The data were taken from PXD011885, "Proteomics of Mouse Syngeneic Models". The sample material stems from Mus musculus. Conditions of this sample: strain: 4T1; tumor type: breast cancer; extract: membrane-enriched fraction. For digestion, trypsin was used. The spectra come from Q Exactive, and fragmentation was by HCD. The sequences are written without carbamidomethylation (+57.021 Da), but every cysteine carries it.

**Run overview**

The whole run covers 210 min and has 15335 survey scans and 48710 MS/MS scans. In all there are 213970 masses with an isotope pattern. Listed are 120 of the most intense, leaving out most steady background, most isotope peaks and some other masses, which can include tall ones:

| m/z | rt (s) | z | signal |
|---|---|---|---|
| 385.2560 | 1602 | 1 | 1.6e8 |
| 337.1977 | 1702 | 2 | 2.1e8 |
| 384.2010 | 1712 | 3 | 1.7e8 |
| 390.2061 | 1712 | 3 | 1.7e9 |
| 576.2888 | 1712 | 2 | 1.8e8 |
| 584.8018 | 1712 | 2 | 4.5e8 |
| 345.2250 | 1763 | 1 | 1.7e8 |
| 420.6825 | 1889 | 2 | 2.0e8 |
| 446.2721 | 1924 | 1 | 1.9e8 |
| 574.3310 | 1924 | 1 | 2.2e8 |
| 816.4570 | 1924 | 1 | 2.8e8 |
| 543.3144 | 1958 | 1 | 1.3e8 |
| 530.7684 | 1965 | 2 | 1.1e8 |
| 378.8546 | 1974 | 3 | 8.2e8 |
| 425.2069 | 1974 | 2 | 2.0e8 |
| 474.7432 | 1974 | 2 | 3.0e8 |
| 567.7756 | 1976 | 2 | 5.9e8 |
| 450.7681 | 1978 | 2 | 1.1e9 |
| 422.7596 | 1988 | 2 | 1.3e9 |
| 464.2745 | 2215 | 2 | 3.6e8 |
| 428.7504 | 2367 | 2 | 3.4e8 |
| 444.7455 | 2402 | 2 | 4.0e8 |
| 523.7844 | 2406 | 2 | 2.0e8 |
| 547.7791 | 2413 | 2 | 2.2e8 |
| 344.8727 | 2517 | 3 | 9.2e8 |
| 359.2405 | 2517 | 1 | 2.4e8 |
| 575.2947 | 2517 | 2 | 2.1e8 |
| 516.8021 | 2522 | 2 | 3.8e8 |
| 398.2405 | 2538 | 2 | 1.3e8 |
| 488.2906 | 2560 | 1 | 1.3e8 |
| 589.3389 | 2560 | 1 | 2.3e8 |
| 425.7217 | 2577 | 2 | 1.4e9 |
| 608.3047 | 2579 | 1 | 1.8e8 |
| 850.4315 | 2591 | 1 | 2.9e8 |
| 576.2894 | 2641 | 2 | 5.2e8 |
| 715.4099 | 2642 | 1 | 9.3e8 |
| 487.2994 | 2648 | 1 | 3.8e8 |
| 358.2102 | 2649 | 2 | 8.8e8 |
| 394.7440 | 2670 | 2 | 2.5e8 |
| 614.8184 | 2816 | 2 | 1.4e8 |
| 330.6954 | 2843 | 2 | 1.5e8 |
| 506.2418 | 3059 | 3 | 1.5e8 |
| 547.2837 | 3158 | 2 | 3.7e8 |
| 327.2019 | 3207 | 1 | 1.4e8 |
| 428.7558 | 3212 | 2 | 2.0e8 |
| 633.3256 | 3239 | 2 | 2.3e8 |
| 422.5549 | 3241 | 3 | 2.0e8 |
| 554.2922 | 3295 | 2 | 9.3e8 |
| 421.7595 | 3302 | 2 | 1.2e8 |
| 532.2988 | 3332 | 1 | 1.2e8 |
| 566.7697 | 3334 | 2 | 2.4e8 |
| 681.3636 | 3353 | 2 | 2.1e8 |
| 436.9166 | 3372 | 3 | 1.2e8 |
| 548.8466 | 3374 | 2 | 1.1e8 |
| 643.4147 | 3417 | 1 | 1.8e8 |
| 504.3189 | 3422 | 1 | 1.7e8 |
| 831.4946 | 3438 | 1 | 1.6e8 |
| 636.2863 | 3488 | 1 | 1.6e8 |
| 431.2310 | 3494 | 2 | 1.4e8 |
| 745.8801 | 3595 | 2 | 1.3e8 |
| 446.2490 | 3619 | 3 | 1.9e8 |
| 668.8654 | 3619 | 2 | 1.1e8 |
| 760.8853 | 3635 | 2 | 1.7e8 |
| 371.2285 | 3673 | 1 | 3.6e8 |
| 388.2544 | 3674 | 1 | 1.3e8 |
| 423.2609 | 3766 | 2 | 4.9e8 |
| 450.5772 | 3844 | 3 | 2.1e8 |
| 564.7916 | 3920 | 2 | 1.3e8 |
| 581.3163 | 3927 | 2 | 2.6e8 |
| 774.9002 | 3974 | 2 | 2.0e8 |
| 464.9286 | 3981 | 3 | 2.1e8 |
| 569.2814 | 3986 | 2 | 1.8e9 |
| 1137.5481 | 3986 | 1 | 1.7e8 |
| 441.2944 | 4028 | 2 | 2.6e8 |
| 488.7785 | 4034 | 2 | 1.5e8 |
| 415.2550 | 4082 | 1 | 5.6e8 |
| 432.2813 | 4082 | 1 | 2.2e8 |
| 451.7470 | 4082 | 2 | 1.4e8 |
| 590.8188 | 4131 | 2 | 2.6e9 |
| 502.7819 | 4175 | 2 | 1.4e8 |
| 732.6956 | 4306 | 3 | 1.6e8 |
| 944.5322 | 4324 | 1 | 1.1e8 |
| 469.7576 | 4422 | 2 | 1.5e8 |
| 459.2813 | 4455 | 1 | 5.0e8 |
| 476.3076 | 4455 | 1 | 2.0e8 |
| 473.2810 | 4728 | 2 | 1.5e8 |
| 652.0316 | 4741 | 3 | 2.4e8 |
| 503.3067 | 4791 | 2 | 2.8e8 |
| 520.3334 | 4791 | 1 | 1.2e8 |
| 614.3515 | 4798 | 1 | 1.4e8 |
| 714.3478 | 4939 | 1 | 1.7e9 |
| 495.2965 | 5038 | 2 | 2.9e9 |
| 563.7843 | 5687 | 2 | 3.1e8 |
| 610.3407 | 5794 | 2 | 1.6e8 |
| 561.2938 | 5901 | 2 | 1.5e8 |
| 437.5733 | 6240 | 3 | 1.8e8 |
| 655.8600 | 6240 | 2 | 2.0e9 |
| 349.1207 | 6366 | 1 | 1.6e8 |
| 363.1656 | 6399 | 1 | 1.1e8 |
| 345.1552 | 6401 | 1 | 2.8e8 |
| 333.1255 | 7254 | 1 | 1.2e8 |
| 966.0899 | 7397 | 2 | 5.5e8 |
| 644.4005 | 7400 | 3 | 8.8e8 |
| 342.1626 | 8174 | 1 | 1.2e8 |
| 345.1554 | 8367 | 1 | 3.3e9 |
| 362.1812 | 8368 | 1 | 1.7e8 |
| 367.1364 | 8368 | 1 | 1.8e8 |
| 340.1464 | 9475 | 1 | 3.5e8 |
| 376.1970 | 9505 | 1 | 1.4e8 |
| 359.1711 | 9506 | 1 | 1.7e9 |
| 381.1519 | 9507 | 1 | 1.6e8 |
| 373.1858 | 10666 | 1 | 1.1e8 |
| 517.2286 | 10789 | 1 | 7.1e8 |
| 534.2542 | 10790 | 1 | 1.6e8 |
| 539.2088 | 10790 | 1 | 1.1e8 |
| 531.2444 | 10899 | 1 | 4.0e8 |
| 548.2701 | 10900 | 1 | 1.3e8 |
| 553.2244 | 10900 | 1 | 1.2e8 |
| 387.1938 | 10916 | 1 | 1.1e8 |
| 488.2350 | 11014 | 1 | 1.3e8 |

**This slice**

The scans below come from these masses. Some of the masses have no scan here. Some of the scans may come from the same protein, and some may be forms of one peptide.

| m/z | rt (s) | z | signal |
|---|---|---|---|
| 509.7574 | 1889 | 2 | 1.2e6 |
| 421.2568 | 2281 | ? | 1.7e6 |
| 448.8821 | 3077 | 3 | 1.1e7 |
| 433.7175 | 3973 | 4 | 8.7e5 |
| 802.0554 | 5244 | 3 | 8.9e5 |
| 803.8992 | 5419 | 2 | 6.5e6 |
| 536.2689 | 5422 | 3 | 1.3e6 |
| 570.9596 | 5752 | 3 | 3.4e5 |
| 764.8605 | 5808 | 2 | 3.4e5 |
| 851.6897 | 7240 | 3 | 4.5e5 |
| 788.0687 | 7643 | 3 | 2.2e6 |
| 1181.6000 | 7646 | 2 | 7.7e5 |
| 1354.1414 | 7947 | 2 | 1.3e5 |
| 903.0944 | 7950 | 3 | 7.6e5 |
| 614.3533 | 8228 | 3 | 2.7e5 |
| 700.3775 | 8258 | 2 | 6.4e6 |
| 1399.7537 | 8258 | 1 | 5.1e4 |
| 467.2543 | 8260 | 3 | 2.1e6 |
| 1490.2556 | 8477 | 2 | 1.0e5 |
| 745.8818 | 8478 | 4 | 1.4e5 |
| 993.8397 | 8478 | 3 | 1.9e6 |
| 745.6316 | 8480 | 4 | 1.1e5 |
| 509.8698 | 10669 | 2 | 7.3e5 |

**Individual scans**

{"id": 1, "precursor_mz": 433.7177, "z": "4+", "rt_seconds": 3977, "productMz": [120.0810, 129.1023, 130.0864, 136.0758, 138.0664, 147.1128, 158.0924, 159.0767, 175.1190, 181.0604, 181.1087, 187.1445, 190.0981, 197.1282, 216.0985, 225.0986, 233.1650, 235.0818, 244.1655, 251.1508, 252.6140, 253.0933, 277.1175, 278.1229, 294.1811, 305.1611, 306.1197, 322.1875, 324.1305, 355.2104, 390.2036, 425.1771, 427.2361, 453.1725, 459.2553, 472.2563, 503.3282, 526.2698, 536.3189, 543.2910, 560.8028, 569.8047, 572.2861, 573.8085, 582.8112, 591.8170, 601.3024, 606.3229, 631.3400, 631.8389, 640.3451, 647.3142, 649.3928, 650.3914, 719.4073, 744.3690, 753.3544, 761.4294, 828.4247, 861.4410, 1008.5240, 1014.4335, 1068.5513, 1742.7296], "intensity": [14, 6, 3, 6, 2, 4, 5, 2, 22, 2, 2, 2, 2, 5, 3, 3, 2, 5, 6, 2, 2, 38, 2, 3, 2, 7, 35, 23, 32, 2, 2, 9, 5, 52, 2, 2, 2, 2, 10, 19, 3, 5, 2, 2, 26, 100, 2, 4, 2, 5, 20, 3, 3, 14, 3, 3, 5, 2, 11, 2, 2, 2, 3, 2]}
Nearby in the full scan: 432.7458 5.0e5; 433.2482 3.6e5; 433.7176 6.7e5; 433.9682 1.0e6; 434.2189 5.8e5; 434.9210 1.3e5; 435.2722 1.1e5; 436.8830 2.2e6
Interpreted peaks: 120.0810 F immonium | 136.0758 Y immonium | 158.0924 y1-NH3 | 175.1190 y1 | 225.0986 a2 | 235.0818 b2-H2O | 253.0933 b2 | 305.1611 y2-NH3 | 306.1197 b3-H2O | 322.1875 y2 | 324.1305 b3 | 355.2104 internal PTR | 425.1771 a4 | 427.2361 y10+++ | 453.1725 b4 | 536.3189 y4 | 543.2910 y8++ | 582.8112 y9-H2O++ | 591.8170 y9++ | 631.3400 y10-H2O++ | 640.3451 y10++ | 647.3142 internal PTRYE | 744.3690 internal PPTRYE | 828.4247 y6 | 1068.5513 y8-NH3
Putative peptide: HDAEPPTRYETLFR, probability 99%

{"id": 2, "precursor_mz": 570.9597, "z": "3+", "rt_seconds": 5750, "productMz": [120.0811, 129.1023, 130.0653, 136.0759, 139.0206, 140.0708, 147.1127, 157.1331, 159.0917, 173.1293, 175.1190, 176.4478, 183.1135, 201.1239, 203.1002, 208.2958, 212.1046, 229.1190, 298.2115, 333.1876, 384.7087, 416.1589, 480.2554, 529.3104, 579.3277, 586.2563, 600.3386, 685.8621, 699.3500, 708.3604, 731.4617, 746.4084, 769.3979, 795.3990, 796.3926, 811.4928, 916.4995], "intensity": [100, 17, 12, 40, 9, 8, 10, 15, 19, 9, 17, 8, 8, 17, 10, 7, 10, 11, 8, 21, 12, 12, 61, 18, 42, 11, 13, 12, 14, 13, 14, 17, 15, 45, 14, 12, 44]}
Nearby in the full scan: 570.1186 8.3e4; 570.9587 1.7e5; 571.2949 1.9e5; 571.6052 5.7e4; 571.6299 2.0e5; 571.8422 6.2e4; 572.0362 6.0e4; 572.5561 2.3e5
Interpreted peaks: 120.0811 F immonium | 159.0917 W immonium | 175.1190 y1 | 201.1239 internal EV-CO | 229.1190 internal EV | 333.1876 y3 | 480.2554 y4 | 579.3277 y5 | 708.3604 y6 | 769.3979 b6 | 795.3990 y7
Putative peptide: KPWQQTFSEVFGTR, probability 99%

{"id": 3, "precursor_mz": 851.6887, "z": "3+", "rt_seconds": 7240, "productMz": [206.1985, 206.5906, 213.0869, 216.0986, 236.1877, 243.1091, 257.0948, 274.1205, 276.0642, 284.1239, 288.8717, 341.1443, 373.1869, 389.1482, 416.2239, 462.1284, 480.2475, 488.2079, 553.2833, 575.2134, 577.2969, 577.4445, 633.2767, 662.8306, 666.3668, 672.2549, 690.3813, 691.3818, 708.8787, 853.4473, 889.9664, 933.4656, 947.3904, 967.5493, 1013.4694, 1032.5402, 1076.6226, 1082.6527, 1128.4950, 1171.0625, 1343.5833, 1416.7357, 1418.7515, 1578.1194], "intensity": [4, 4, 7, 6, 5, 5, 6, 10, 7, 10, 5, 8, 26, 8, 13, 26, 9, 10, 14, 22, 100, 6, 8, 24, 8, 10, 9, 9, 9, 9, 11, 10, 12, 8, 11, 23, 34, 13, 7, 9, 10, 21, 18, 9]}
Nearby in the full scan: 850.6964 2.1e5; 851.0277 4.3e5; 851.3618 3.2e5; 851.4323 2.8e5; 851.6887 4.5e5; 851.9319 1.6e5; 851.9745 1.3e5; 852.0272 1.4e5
Interpreted peaks: 274.1205 b2 | 284.1239 internal ADP | 373.1869 internal PFQ | 389.1482 b3 | 462.1284 internal CDAD | 480.2475 y4 | 575.2134 b5 | 577.2969 y5 | 672.2549 b6 | 690.3813 y6 | 691.3818 y6 13C | 853.4473 y7 | 947.3904 b8 | 1013.4694 y8 | 1128.4950 y9
Putative peptide: ICDADPFQMEN(deam)TDCYLPDAFK at M+2, probability 55%; alternatively ICDADPFQMENTDCYLPDAFK at M+3, probability 25%; alternatively ICDADPFQ(deam)MENTDCYLPDAFK at M+2, probability 5%
The extra dalton could be deamidation or an isotope peak.

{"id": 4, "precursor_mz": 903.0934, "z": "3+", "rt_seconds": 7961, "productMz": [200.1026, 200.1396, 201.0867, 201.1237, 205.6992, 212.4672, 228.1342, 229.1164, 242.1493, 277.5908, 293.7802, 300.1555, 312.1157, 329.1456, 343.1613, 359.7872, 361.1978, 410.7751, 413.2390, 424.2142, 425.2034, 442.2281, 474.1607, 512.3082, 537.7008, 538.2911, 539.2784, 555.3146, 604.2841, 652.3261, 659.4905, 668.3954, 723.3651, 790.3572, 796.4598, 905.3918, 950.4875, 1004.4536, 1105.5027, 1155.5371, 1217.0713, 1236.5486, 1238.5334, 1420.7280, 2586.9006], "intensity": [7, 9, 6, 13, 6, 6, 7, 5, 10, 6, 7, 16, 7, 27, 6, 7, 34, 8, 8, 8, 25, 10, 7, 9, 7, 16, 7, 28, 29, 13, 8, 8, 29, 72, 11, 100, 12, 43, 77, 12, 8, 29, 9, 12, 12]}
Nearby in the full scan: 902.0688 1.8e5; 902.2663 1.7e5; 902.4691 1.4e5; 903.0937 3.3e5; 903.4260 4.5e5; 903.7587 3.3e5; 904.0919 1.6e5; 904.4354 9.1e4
Interpreted peaks: 200.1026 b2 | 201.0867 internal AE | 201.1237 internal SI | 229.1164 internal ID | 242.1493 internal LQ | 312.1157 b3-NH3 | 329.1456 b3 | 361.1978 y2 | 424.2142 b4-H2O | 425.2034 b4-NH3 | 442.2281 b4 | 538.2911 b5-NH3 | 555.3146 b5 | 604.2841 y4 | 668.3954 b6 | 790.3572 y5 | 796.4598 b7 | 905.3918 y6 | 1004.4536 y7 | 1105.5027 y8 | 1236.5486 y9
Putative peptide: QAELILQSIDSDGTMTVDWNEWR, probability 99%

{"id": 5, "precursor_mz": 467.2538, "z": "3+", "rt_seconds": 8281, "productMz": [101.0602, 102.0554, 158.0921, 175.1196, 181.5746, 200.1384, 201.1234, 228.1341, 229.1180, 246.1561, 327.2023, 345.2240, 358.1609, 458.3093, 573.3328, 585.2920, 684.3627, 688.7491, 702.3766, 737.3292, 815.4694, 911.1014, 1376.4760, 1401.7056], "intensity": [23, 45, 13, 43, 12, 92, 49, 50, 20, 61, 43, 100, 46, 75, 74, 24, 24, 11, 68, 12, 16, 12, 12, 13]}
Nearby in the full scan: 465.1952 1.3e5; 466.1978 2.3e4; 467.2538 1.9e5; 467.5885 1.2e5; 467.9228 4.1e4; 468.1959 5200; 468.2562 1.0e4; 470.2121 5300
Interpreted peaks: 102.0554 E immonium | 158.0921 y1-NH3 | 175.1196 y1 | 200.1384 a2 | 201.1234 internal VE-CO | 228.1341 b2 | 229.1180 internal VE | 246.1561 y2 | 327.2023 b3 | 345.2240 y3 | 358.1609 internal VEE | 458.3093 y4 | 573.3328 y5 | 585.2920 b5 | 684.3627 y6-H2O | 702.3766 y6 | 815.4694 y7
Putative peptide: NIVEEIEDLVAR, probability 99%

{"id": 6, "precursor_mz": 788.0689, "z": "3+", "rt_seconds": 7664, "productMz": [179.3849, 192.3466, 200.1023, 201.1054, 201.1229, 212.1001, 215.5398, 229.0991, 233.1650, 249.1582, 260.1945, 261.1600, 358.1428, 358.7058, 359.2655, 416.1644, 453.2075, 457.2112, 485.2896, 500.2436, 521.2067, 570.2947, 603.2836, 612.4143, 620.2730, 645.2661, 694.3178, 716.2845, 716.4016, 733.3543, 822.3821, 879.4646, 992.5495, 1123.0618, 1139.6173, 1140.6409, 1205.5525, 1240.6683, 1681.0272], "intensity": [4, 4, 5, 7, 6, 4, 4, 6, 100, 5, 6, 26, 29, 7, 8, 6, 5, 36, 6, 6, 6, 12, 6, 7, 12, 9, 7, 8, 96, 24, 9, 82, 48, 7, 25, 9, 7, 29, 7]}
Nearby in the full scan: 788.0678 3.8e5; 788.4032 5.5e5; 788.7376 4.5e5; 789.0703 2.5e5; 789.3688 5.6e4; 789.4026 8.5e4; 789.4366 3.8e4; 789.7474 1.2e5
Interpreted peaks: 200.1023 internal AQ | 201.1054 internal PM-CO | 201.1229 internal IS | 229.0991 internal PM | 233.1650 a2 | 260.1945 y2 | 261.1600 b2 | 358.1428 internal PME | 358.7058 y6++ | 359.2655 y3 | 457.2112 internal PMEV | 521.2067 internal YPME | 570.2947 internal PMEVL | 694.3178 b7 | 716.4016 y6 | 822.3821 b9 | 879.4646 y7 | 992.5495 y8 | 1139.6173 y9 | 1205.5525 b13-H2O | 1240.6683 y10
Putative peptide: FISGSMAGATAQTFIYPMEVLK, probability 90%

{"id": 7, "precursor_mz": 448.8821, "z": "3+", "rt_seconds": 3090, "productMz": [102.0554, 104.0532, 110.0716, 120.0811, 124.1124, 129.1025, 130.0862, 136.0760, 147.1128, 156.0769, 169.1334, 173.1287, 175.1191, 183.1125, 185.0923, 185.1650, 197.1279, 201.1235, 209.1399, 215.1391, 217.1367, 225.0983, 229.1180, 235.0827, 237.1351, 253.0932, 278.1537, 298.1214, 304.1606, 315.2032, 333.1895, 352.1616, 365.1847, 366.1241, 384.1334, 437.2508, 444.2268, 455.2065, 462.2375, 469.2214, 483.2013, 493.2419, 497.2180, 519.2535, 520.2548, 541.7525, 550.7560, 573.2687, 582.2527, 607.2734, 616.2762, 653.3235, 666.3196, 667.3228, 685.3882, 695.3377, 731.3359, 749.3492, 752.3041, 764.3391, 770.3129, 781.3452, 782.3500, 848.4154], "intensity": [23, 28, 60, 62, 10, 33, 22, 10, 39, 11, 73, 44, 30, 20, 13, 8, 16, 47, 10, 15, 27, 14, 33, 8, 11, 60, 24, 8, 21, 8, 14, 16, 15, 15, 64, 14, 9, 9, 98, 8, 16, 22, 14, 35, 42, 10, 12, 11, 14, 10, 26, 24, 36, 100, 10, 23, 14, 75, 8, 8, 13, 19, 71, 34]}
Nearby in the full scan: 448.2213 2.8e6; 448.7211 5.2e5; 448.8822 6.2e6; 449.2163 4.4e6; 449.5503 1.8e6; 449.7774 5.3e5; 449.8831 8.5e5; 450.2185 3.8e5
Interpreted peaks: 102.0554 E immonium | 104.0532 M immonium | 110.0716 H immonium | 129.1025 y1-H2O | 130.0862 y1-NH3 | 147.1128 y1 | 217.1367 a2 | 278.1537 y2 | 352.1616 internal DHV | 365.1847 y3 | 384.1334 internal MDH | 444.2268 y4-H2O | 462.2375 y4 | 469.2214 a4 | 483.2013 internal MDHV | 493.2419 y9++ | 497.2180 b4 | 541.7525 y10-H2O++ | 550.7560 y10++ | 573.2687 y5-H2O | 607.2734 y11-H2O++ | 616.2762 y11++ | 731.3359 y7-H2O | 749.3492 y7 | 848.4154 y8
Putative peptide: LMDHVGTEPSMK, probability 99%
Probable second peptide in the scan: IDFGESAR, charge 2, m/z 447.72; its peaks: 175.1191 y1 | 229.1180 b2 | 333.1895 y3 | 519.2535 y5 | 666.3196 y6 | 781.3452 y7

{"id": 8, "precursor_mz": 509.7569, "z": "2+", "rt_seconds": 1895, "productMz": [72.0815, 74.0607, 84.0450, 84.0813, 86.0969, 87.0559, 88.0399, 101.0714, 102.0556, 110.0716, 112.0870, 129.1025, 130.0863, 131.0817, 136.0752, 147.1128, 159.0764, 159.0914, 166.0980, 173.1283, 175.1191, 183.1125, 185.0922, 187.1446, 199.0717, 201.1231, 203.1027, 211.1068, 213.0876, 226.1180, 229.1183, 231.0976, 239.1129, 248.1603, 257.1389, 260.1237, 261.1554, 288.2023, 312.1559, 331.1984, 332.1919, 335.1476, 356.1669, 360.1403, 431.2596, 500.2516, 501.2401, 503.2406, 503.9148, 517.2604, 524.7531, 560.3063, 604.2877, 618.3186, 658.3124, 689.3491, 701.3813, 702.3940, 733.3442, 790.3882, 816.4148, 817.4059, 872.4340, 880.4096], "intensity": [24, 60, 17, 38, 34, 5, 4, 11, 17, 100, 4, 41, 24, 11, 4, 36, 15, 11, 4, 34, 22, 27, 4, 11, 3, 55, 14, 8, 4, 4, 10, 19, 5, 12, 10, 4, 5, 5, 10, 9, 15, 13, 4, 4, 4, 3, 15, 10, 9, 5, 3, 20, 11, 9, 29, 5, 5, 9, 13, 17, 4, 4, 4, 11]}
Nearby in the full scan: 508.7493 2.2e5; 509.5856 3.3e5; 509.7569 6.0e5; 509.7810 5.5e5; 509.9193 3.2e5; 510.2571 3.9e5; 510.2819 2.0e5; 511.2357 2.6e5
Interpreted peaks: 72.0815 V immonium | 74.0607 T immonium | 84.0450 E-H2O immonium | 84.0813 K-NH3 immonium | 87.0559 N immonium | 102.0556 a1 | 129.1025 y1-H2O | 130.0863 y1-NH3 | 147.1128 y1 | 201.1231 a2 | 211.1068 b2-H2O | 229.1183 b2 | 261.1554 y2 | 312.1559 b3-H2O | 332.1919 y3 | 360.1403 internal TEE | 431.2596 y4 | 501.2401 p-NH3++ | 560.3063 y5 | 689.3491 y6 | 790.3882 y7 | 872.4340 y8-NH3
Putative peptide: EVTEEVANK, probability 99%

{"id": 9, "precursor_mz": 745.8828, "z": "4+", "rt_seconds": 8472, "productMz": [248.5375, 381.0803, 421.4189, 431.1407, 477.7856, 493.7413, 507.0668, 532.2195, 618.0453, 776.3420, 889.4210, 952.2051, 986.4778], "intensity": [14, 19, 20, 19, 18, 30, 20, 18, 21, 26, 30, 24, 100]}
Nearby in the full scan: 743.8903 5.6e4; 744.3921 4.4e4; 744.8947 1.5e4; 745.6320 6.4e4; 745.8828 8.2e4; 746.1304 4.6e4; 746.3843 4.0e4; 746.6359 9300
Interpreted peaks: 493.7413 y9++ | 776.3420 y7 | 889.4210 y8 | 986.4778 y9
Putative peptide: NGDGVVDIGELQQGLQSLGIPLGQDAEEK at M+1, probability 55%; alternatively none of these, probability 45%

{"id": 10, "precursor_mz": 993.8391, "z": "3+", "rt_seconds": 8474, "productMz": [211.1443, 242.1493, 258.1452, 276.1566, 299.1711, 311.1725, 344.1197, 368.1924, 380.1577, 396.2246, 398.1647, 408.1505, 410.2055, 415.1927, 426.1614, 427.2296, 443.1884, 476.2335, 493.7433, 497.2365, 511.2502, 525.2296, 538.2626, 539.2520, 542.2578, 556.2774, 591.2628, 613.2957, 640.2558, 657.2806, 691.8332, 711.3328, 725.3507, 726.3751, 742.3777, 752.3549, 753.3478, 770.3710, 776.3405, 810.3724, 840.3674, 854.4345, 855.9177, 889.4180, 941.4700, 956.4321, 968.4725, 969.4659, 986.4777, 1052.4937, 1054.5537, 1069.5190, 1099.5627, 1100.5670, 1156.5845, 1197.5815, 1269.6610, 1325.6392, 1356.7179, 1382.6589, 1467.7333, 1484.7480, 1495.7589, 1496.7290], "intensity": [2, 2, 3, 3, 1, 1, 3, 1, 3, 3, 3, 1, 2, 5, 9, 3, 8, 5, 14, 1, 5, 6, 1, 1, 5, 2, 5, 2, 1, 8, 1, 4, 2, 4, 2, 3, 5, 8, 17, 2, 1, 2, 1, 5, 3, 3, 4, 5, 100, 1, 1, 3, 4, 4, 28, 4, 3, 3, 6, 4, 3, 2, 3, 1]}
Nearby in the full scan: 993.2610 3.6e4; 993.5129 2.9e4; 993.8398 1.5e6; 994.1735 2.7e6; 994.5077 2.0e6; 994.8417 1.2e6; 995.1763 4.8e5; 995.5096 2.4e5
Interpreted peaks: 211.1443 internal IP | 242.1493 internal LQ | 258.1452 y2-H2O | 276.1566 y2 | 299.1711 internal QGL | 344.1197 b4 | 380.1577 y7-NH3++ | 396.2246 internal PLGQ | 415.1927 a5 | 426.1614 b5-NH3 | 427.2296 internal LQQG | 443.1884 b5 | 476.2335 y4 | 493.7433 y9++ | 511.2502 internal PLGQD | 525.2296 b6-NH3 | 542.2578 b6 | 591.2628 y5 | 640.2558 b7-NH3 | 657.2806 b7 | 742.3777 a8 | 752.3549 b8-H2O | 753.3478 b8-NH3 | 770.3710 b8 | 776.3405 y7 | 810.3724 b9-NH3 | 889.4180 y8 | 956.4321 b10 | 968.4725 y9-H2O | 969.4659 y9-NH3 | 986.4777 y9 | 1052.4937 b11-NH3 | 1069.5190 b11 | 1099.5627 y10 | 1100.5670 y10 13C | 1156.5845 y11 | 1197.5815 b12 | 1269.6610 y12 | 1325.6392 b13 | 1356.7179 y13 | 1382.6589 b14 | 1467.7333 y14-NH3 | 1484.7480 y14 | 1495.7589 b15
Putative peptide: NGDGVVDIGELQQGLQSLGIPLGQDAEEK, probability 99%

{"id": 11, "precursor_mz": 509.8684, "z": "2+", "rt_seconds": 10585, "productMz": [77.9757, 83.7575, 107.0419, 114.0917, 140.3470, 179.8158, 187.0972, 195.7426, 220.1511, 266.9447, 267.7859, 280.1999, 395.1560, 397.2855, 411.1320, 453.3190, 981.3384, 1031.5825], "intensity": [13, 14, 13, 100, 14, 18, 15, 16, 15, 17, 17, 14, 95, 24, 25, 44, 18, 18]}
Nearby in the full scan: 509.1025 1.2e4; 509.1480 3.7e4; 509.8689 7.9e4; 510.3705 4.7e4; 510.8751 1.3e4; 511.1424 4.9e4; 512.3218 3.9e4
Interpreted peaks: -
Putative peptide: no confident match

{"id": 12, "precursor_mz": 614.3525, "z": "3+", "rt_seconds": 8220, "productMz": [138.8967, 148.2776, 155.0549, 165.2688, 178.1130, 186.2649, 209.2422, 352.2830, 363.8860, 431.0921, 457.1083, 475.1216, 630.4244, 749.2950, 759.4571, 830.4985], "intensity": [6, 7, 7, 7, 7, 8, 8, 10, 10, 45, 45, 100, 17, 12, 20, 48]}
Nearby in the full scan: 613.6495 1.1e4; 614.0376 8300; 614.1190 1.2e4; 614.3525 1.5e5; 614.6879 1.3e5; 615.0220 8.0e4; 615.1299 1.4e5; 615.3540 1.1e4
Interpreted peaks: 630.4244 y6 | 759.4571 y7 | 830.4985 y8
Putative peptide: GESVQNALVLAELLSAVK, probability 60%; alternatively none of these, probability 40%

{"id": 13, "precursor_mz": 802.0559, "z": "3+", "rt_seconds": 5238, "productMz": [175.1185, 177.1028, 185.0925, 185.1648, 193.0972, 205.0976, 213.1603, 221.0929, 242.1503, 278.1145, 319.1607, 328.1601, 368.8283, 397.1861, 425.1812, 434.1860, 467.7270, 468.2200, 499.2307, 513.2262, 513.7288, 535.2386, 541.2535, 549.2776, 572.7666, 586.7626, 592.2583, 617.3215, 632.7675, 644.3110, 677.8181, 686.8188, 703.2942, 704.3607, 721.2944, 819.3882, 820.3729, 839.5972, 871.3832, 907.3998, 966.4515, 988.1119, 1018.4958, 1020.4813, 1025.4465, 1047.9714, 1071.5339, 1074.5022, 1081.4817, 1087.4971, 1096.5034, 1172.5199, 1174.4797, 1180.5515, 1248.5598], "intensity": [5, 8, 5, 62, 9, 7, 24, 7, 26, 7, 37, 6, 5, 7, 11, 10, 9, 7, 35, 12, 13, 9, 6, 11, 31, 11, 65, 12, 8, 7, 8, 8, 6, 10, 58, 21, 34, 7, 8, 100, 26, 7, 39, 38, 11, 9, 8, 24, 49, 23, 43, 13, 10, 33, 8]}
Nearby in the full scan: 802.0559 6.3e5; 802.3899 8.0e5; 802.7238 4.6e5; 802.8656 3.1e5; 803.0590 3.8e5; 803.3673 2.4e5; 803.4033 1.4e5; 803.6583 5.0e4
Interpreted peaks: 185.0925 internal PS | 185.1648 a2 | 213.1603 b2 | 319.1607 y3 | 397.1861 internal GHTT | 434.1860 y4 | 535.2386 y5 | 549.2776 internal PSGIGH | 592.2583 y6 | 703.2942 y7-H2O | 721.2944 y7 | 820.3729 y8 | 907.3998 y9 | 1020.4813 y10 | 1047.9714 y20++ | 1087.4971 y21-H2O++ | 1096.5034 y21++
Putative peptide: VLPSGIGHTTNCFLSVEGTDGDK, probability 90%

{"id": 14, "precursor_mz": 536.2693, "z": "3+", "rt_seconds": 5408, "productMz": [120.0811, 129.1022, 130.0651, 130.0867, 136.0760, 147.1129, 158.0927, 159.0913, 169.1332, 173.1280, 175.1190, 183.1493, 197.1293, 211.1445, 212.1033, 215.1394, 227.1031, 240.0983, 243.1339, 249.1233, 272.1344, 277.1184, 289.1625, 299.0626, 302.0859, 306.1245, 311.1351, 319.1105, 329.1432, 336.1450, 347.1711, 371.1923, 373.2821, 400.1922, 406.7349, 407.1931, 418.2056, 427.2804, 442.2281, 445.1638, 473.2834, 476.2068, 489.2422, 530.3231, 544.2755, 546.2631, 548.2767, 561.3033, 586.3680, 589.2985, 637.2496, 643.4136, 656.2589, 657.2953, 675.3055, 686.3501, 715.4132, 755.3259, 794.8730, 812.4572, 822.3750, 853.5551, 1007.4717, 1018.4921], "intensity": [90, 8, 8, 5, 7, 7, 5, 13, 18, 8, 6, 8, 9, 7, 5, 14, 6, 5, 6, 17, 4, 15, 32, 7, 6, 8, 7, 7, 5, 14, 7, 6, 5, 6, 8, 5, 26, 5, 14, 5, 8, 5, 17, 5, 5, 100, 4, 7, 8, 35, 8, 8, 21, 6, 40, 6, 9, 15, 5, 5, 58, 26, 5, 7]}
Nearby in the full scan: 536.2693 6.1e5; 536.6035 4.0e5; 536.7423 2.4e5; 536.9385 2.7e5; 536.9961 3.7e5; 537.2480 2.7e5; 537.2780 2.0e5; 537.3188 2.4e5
Interpreted peaks: 120.0811 F immonium | 158.0927 y1-NH3 | 169.1332 internal PV-CO | 175.1190 y1 | 197.1293 internal PV | 215.1394 a2 | 243.1339 b2 | 249.1233 internal FE-CO | 272.1344 y3-NH3 | 277.1184 internal FE | 289.1625 y3 | 311.1351 internal EQA-H2O | 329.1432 internal EQA | 347.1711 internal QAF | 371.1923 b3 | 400.1922 y4-H2O | 418.2056 y4 | 442.2281 b4 | 489.2422 y5 | 546.2631 y6 | 561.3033 a5 | 589.2985 b5 | 657.2953 y7-H2O | 675.3055 y7 | 686.3501 b6 | 822.3750 y8 | 1018.4921 y10
Putative peptide: IEQAFPVFEGAEGGR, probability 99%

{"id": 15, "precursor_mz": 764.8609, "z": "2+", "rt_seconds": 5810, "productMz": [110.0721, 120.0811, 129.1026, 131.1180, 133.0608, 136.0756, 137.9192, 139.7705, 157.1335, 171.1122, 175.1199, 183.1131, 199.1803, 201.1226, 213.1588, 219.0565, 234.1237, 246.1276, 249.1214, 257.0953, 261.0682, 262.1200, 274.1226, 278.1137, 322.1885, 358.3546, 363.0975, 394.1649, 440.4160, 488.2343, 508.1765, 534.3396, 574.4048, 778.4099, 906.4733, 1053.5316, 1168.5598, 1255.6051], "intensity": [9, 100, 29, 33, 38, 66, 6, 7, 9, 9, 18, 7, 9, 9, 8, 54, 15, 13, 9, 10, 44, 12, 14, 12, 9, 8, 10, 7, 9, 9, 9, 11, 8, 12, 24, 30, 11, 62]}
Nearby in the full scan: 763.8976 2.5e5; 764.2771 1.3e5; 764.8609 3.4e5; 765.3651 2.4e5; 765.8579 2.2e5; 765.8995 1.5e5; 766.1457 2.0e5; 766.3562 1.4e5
Interpreted peaks: 120.0811 F immonium | 175.1199 y1 | 213.1588 internal IV | 246.1276 a2 | 274.1226 b2 | 322.1885 y2 | 363.0975 internal CSD | 534.3396 y4 | 778.4099 y6 | 906.4733 y7 | 1053.5316 y8 | 1168.5598 y9 | 1255.6051 y10
Putative peptide: LCSDFQEDIVFR, probability 99%

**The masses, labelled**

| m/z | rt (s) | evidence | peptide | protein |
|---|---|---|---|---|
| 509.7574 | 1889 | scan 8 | EVTEEVANK | Mfn1 |
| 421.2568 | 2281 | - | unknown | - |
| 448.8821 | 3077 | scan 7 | LMDHVGTEPSMK | Rpn2 |
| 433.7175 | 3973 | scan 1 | HDAEPPTRYETLFR | Slc25a24 |
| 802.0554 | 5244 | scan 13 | VLPSGIGHTTNCFLSVEGTDGDK | Mfn1 |
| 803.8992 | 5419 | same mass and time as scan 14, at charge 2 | IEQAFPVFEGAEGGR | gag |
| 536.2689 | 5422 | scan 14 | IEQAFPVFEGAEGGR | gag |
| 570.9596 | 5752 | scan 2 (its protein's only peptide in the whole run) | KPWQQTFSEVFGTR | Zdhhc21 (rests on one peptide) |
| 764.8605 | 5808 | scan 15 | LCSDFQEDIVFR | Mfn1 |
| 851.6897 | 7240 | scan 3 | ICDADPFQMEN(deam)TDCYLPDAFK at M+2 (uncertain) | Adgrl2 |
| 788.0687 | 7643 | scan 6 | FISGSMAGATAQTFIYPMEVLK | Slc25a24 |
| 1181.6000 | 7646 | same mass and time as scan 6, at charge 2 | FISGSMAGATAQTFIYPMEVLK | Slc25a24 |
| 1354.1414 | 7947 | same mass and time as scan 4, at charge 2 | QAELILQSIDSDGTMTVDWNEWR | Slc25a24 |
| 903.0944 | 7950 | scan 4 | QAELILQSIDSDGTMTVDWNEWR | Slc25a24 |
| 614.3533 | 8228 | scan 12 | GESVQNALVLAELLSAVK (uncertain) | Tmem87a, if the peptide is right |
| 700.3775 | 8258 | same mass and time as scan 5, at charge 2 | NIVEEIEDLVAR | Rpn2 |
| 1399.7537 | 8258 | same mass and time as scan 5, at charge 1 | NIVEEIEDLVAR | Rpn2 |
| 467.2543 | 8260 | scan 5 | NIVEEIEDLVAR | Rpn2 |
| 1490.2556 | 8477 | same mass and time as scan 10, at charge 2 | NGDGVVDIGELQQGLQSLGIPLGQDAEEK | Slc25a24 |
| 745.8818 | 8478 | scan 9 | NGDGVVDIGELQQGLQSLGIPLGQDAEEK at M+1 (uncertain) | Slc25a24, if the peptide is right |
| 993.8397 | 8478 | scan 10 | NGDGVVDIGELQQGLQSLGIPLGQDAEEK | Slc25a24 |
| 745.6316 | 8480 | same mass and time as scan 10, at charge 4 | NGDGVVDIGELQQGLQSLGIPLGQDAEEK | Slc25a24 |
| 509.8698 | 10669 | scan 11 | unknown | - |

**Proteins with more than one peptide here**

- Scans 1, 4, 6 and 10: 4 peptides of Mitochondrial adenyl nucleotide antiporter SLC25A24 (Slc25a24, Q8BMD8). These scans cover residues 16-29, 34-62, 126-148 and 290-311 of its 475 residues. Scan 9 may belong here too.
- Scans 5 and 7: 2 peptides of Dolichyl-diphosphooligosaccharide--protein glycosyltransferase subunit 2 (Rpn2, Q9DBG6). These scans cover residues 179-190 and 218-229 of its 631 residues.
- Scans 8, 13 and 15: 3 peptides of Mitofusin-1 (Mfn1, Q811U4). These scans cover residues 100-122, 400-408 and 512-523 of its 741 residues.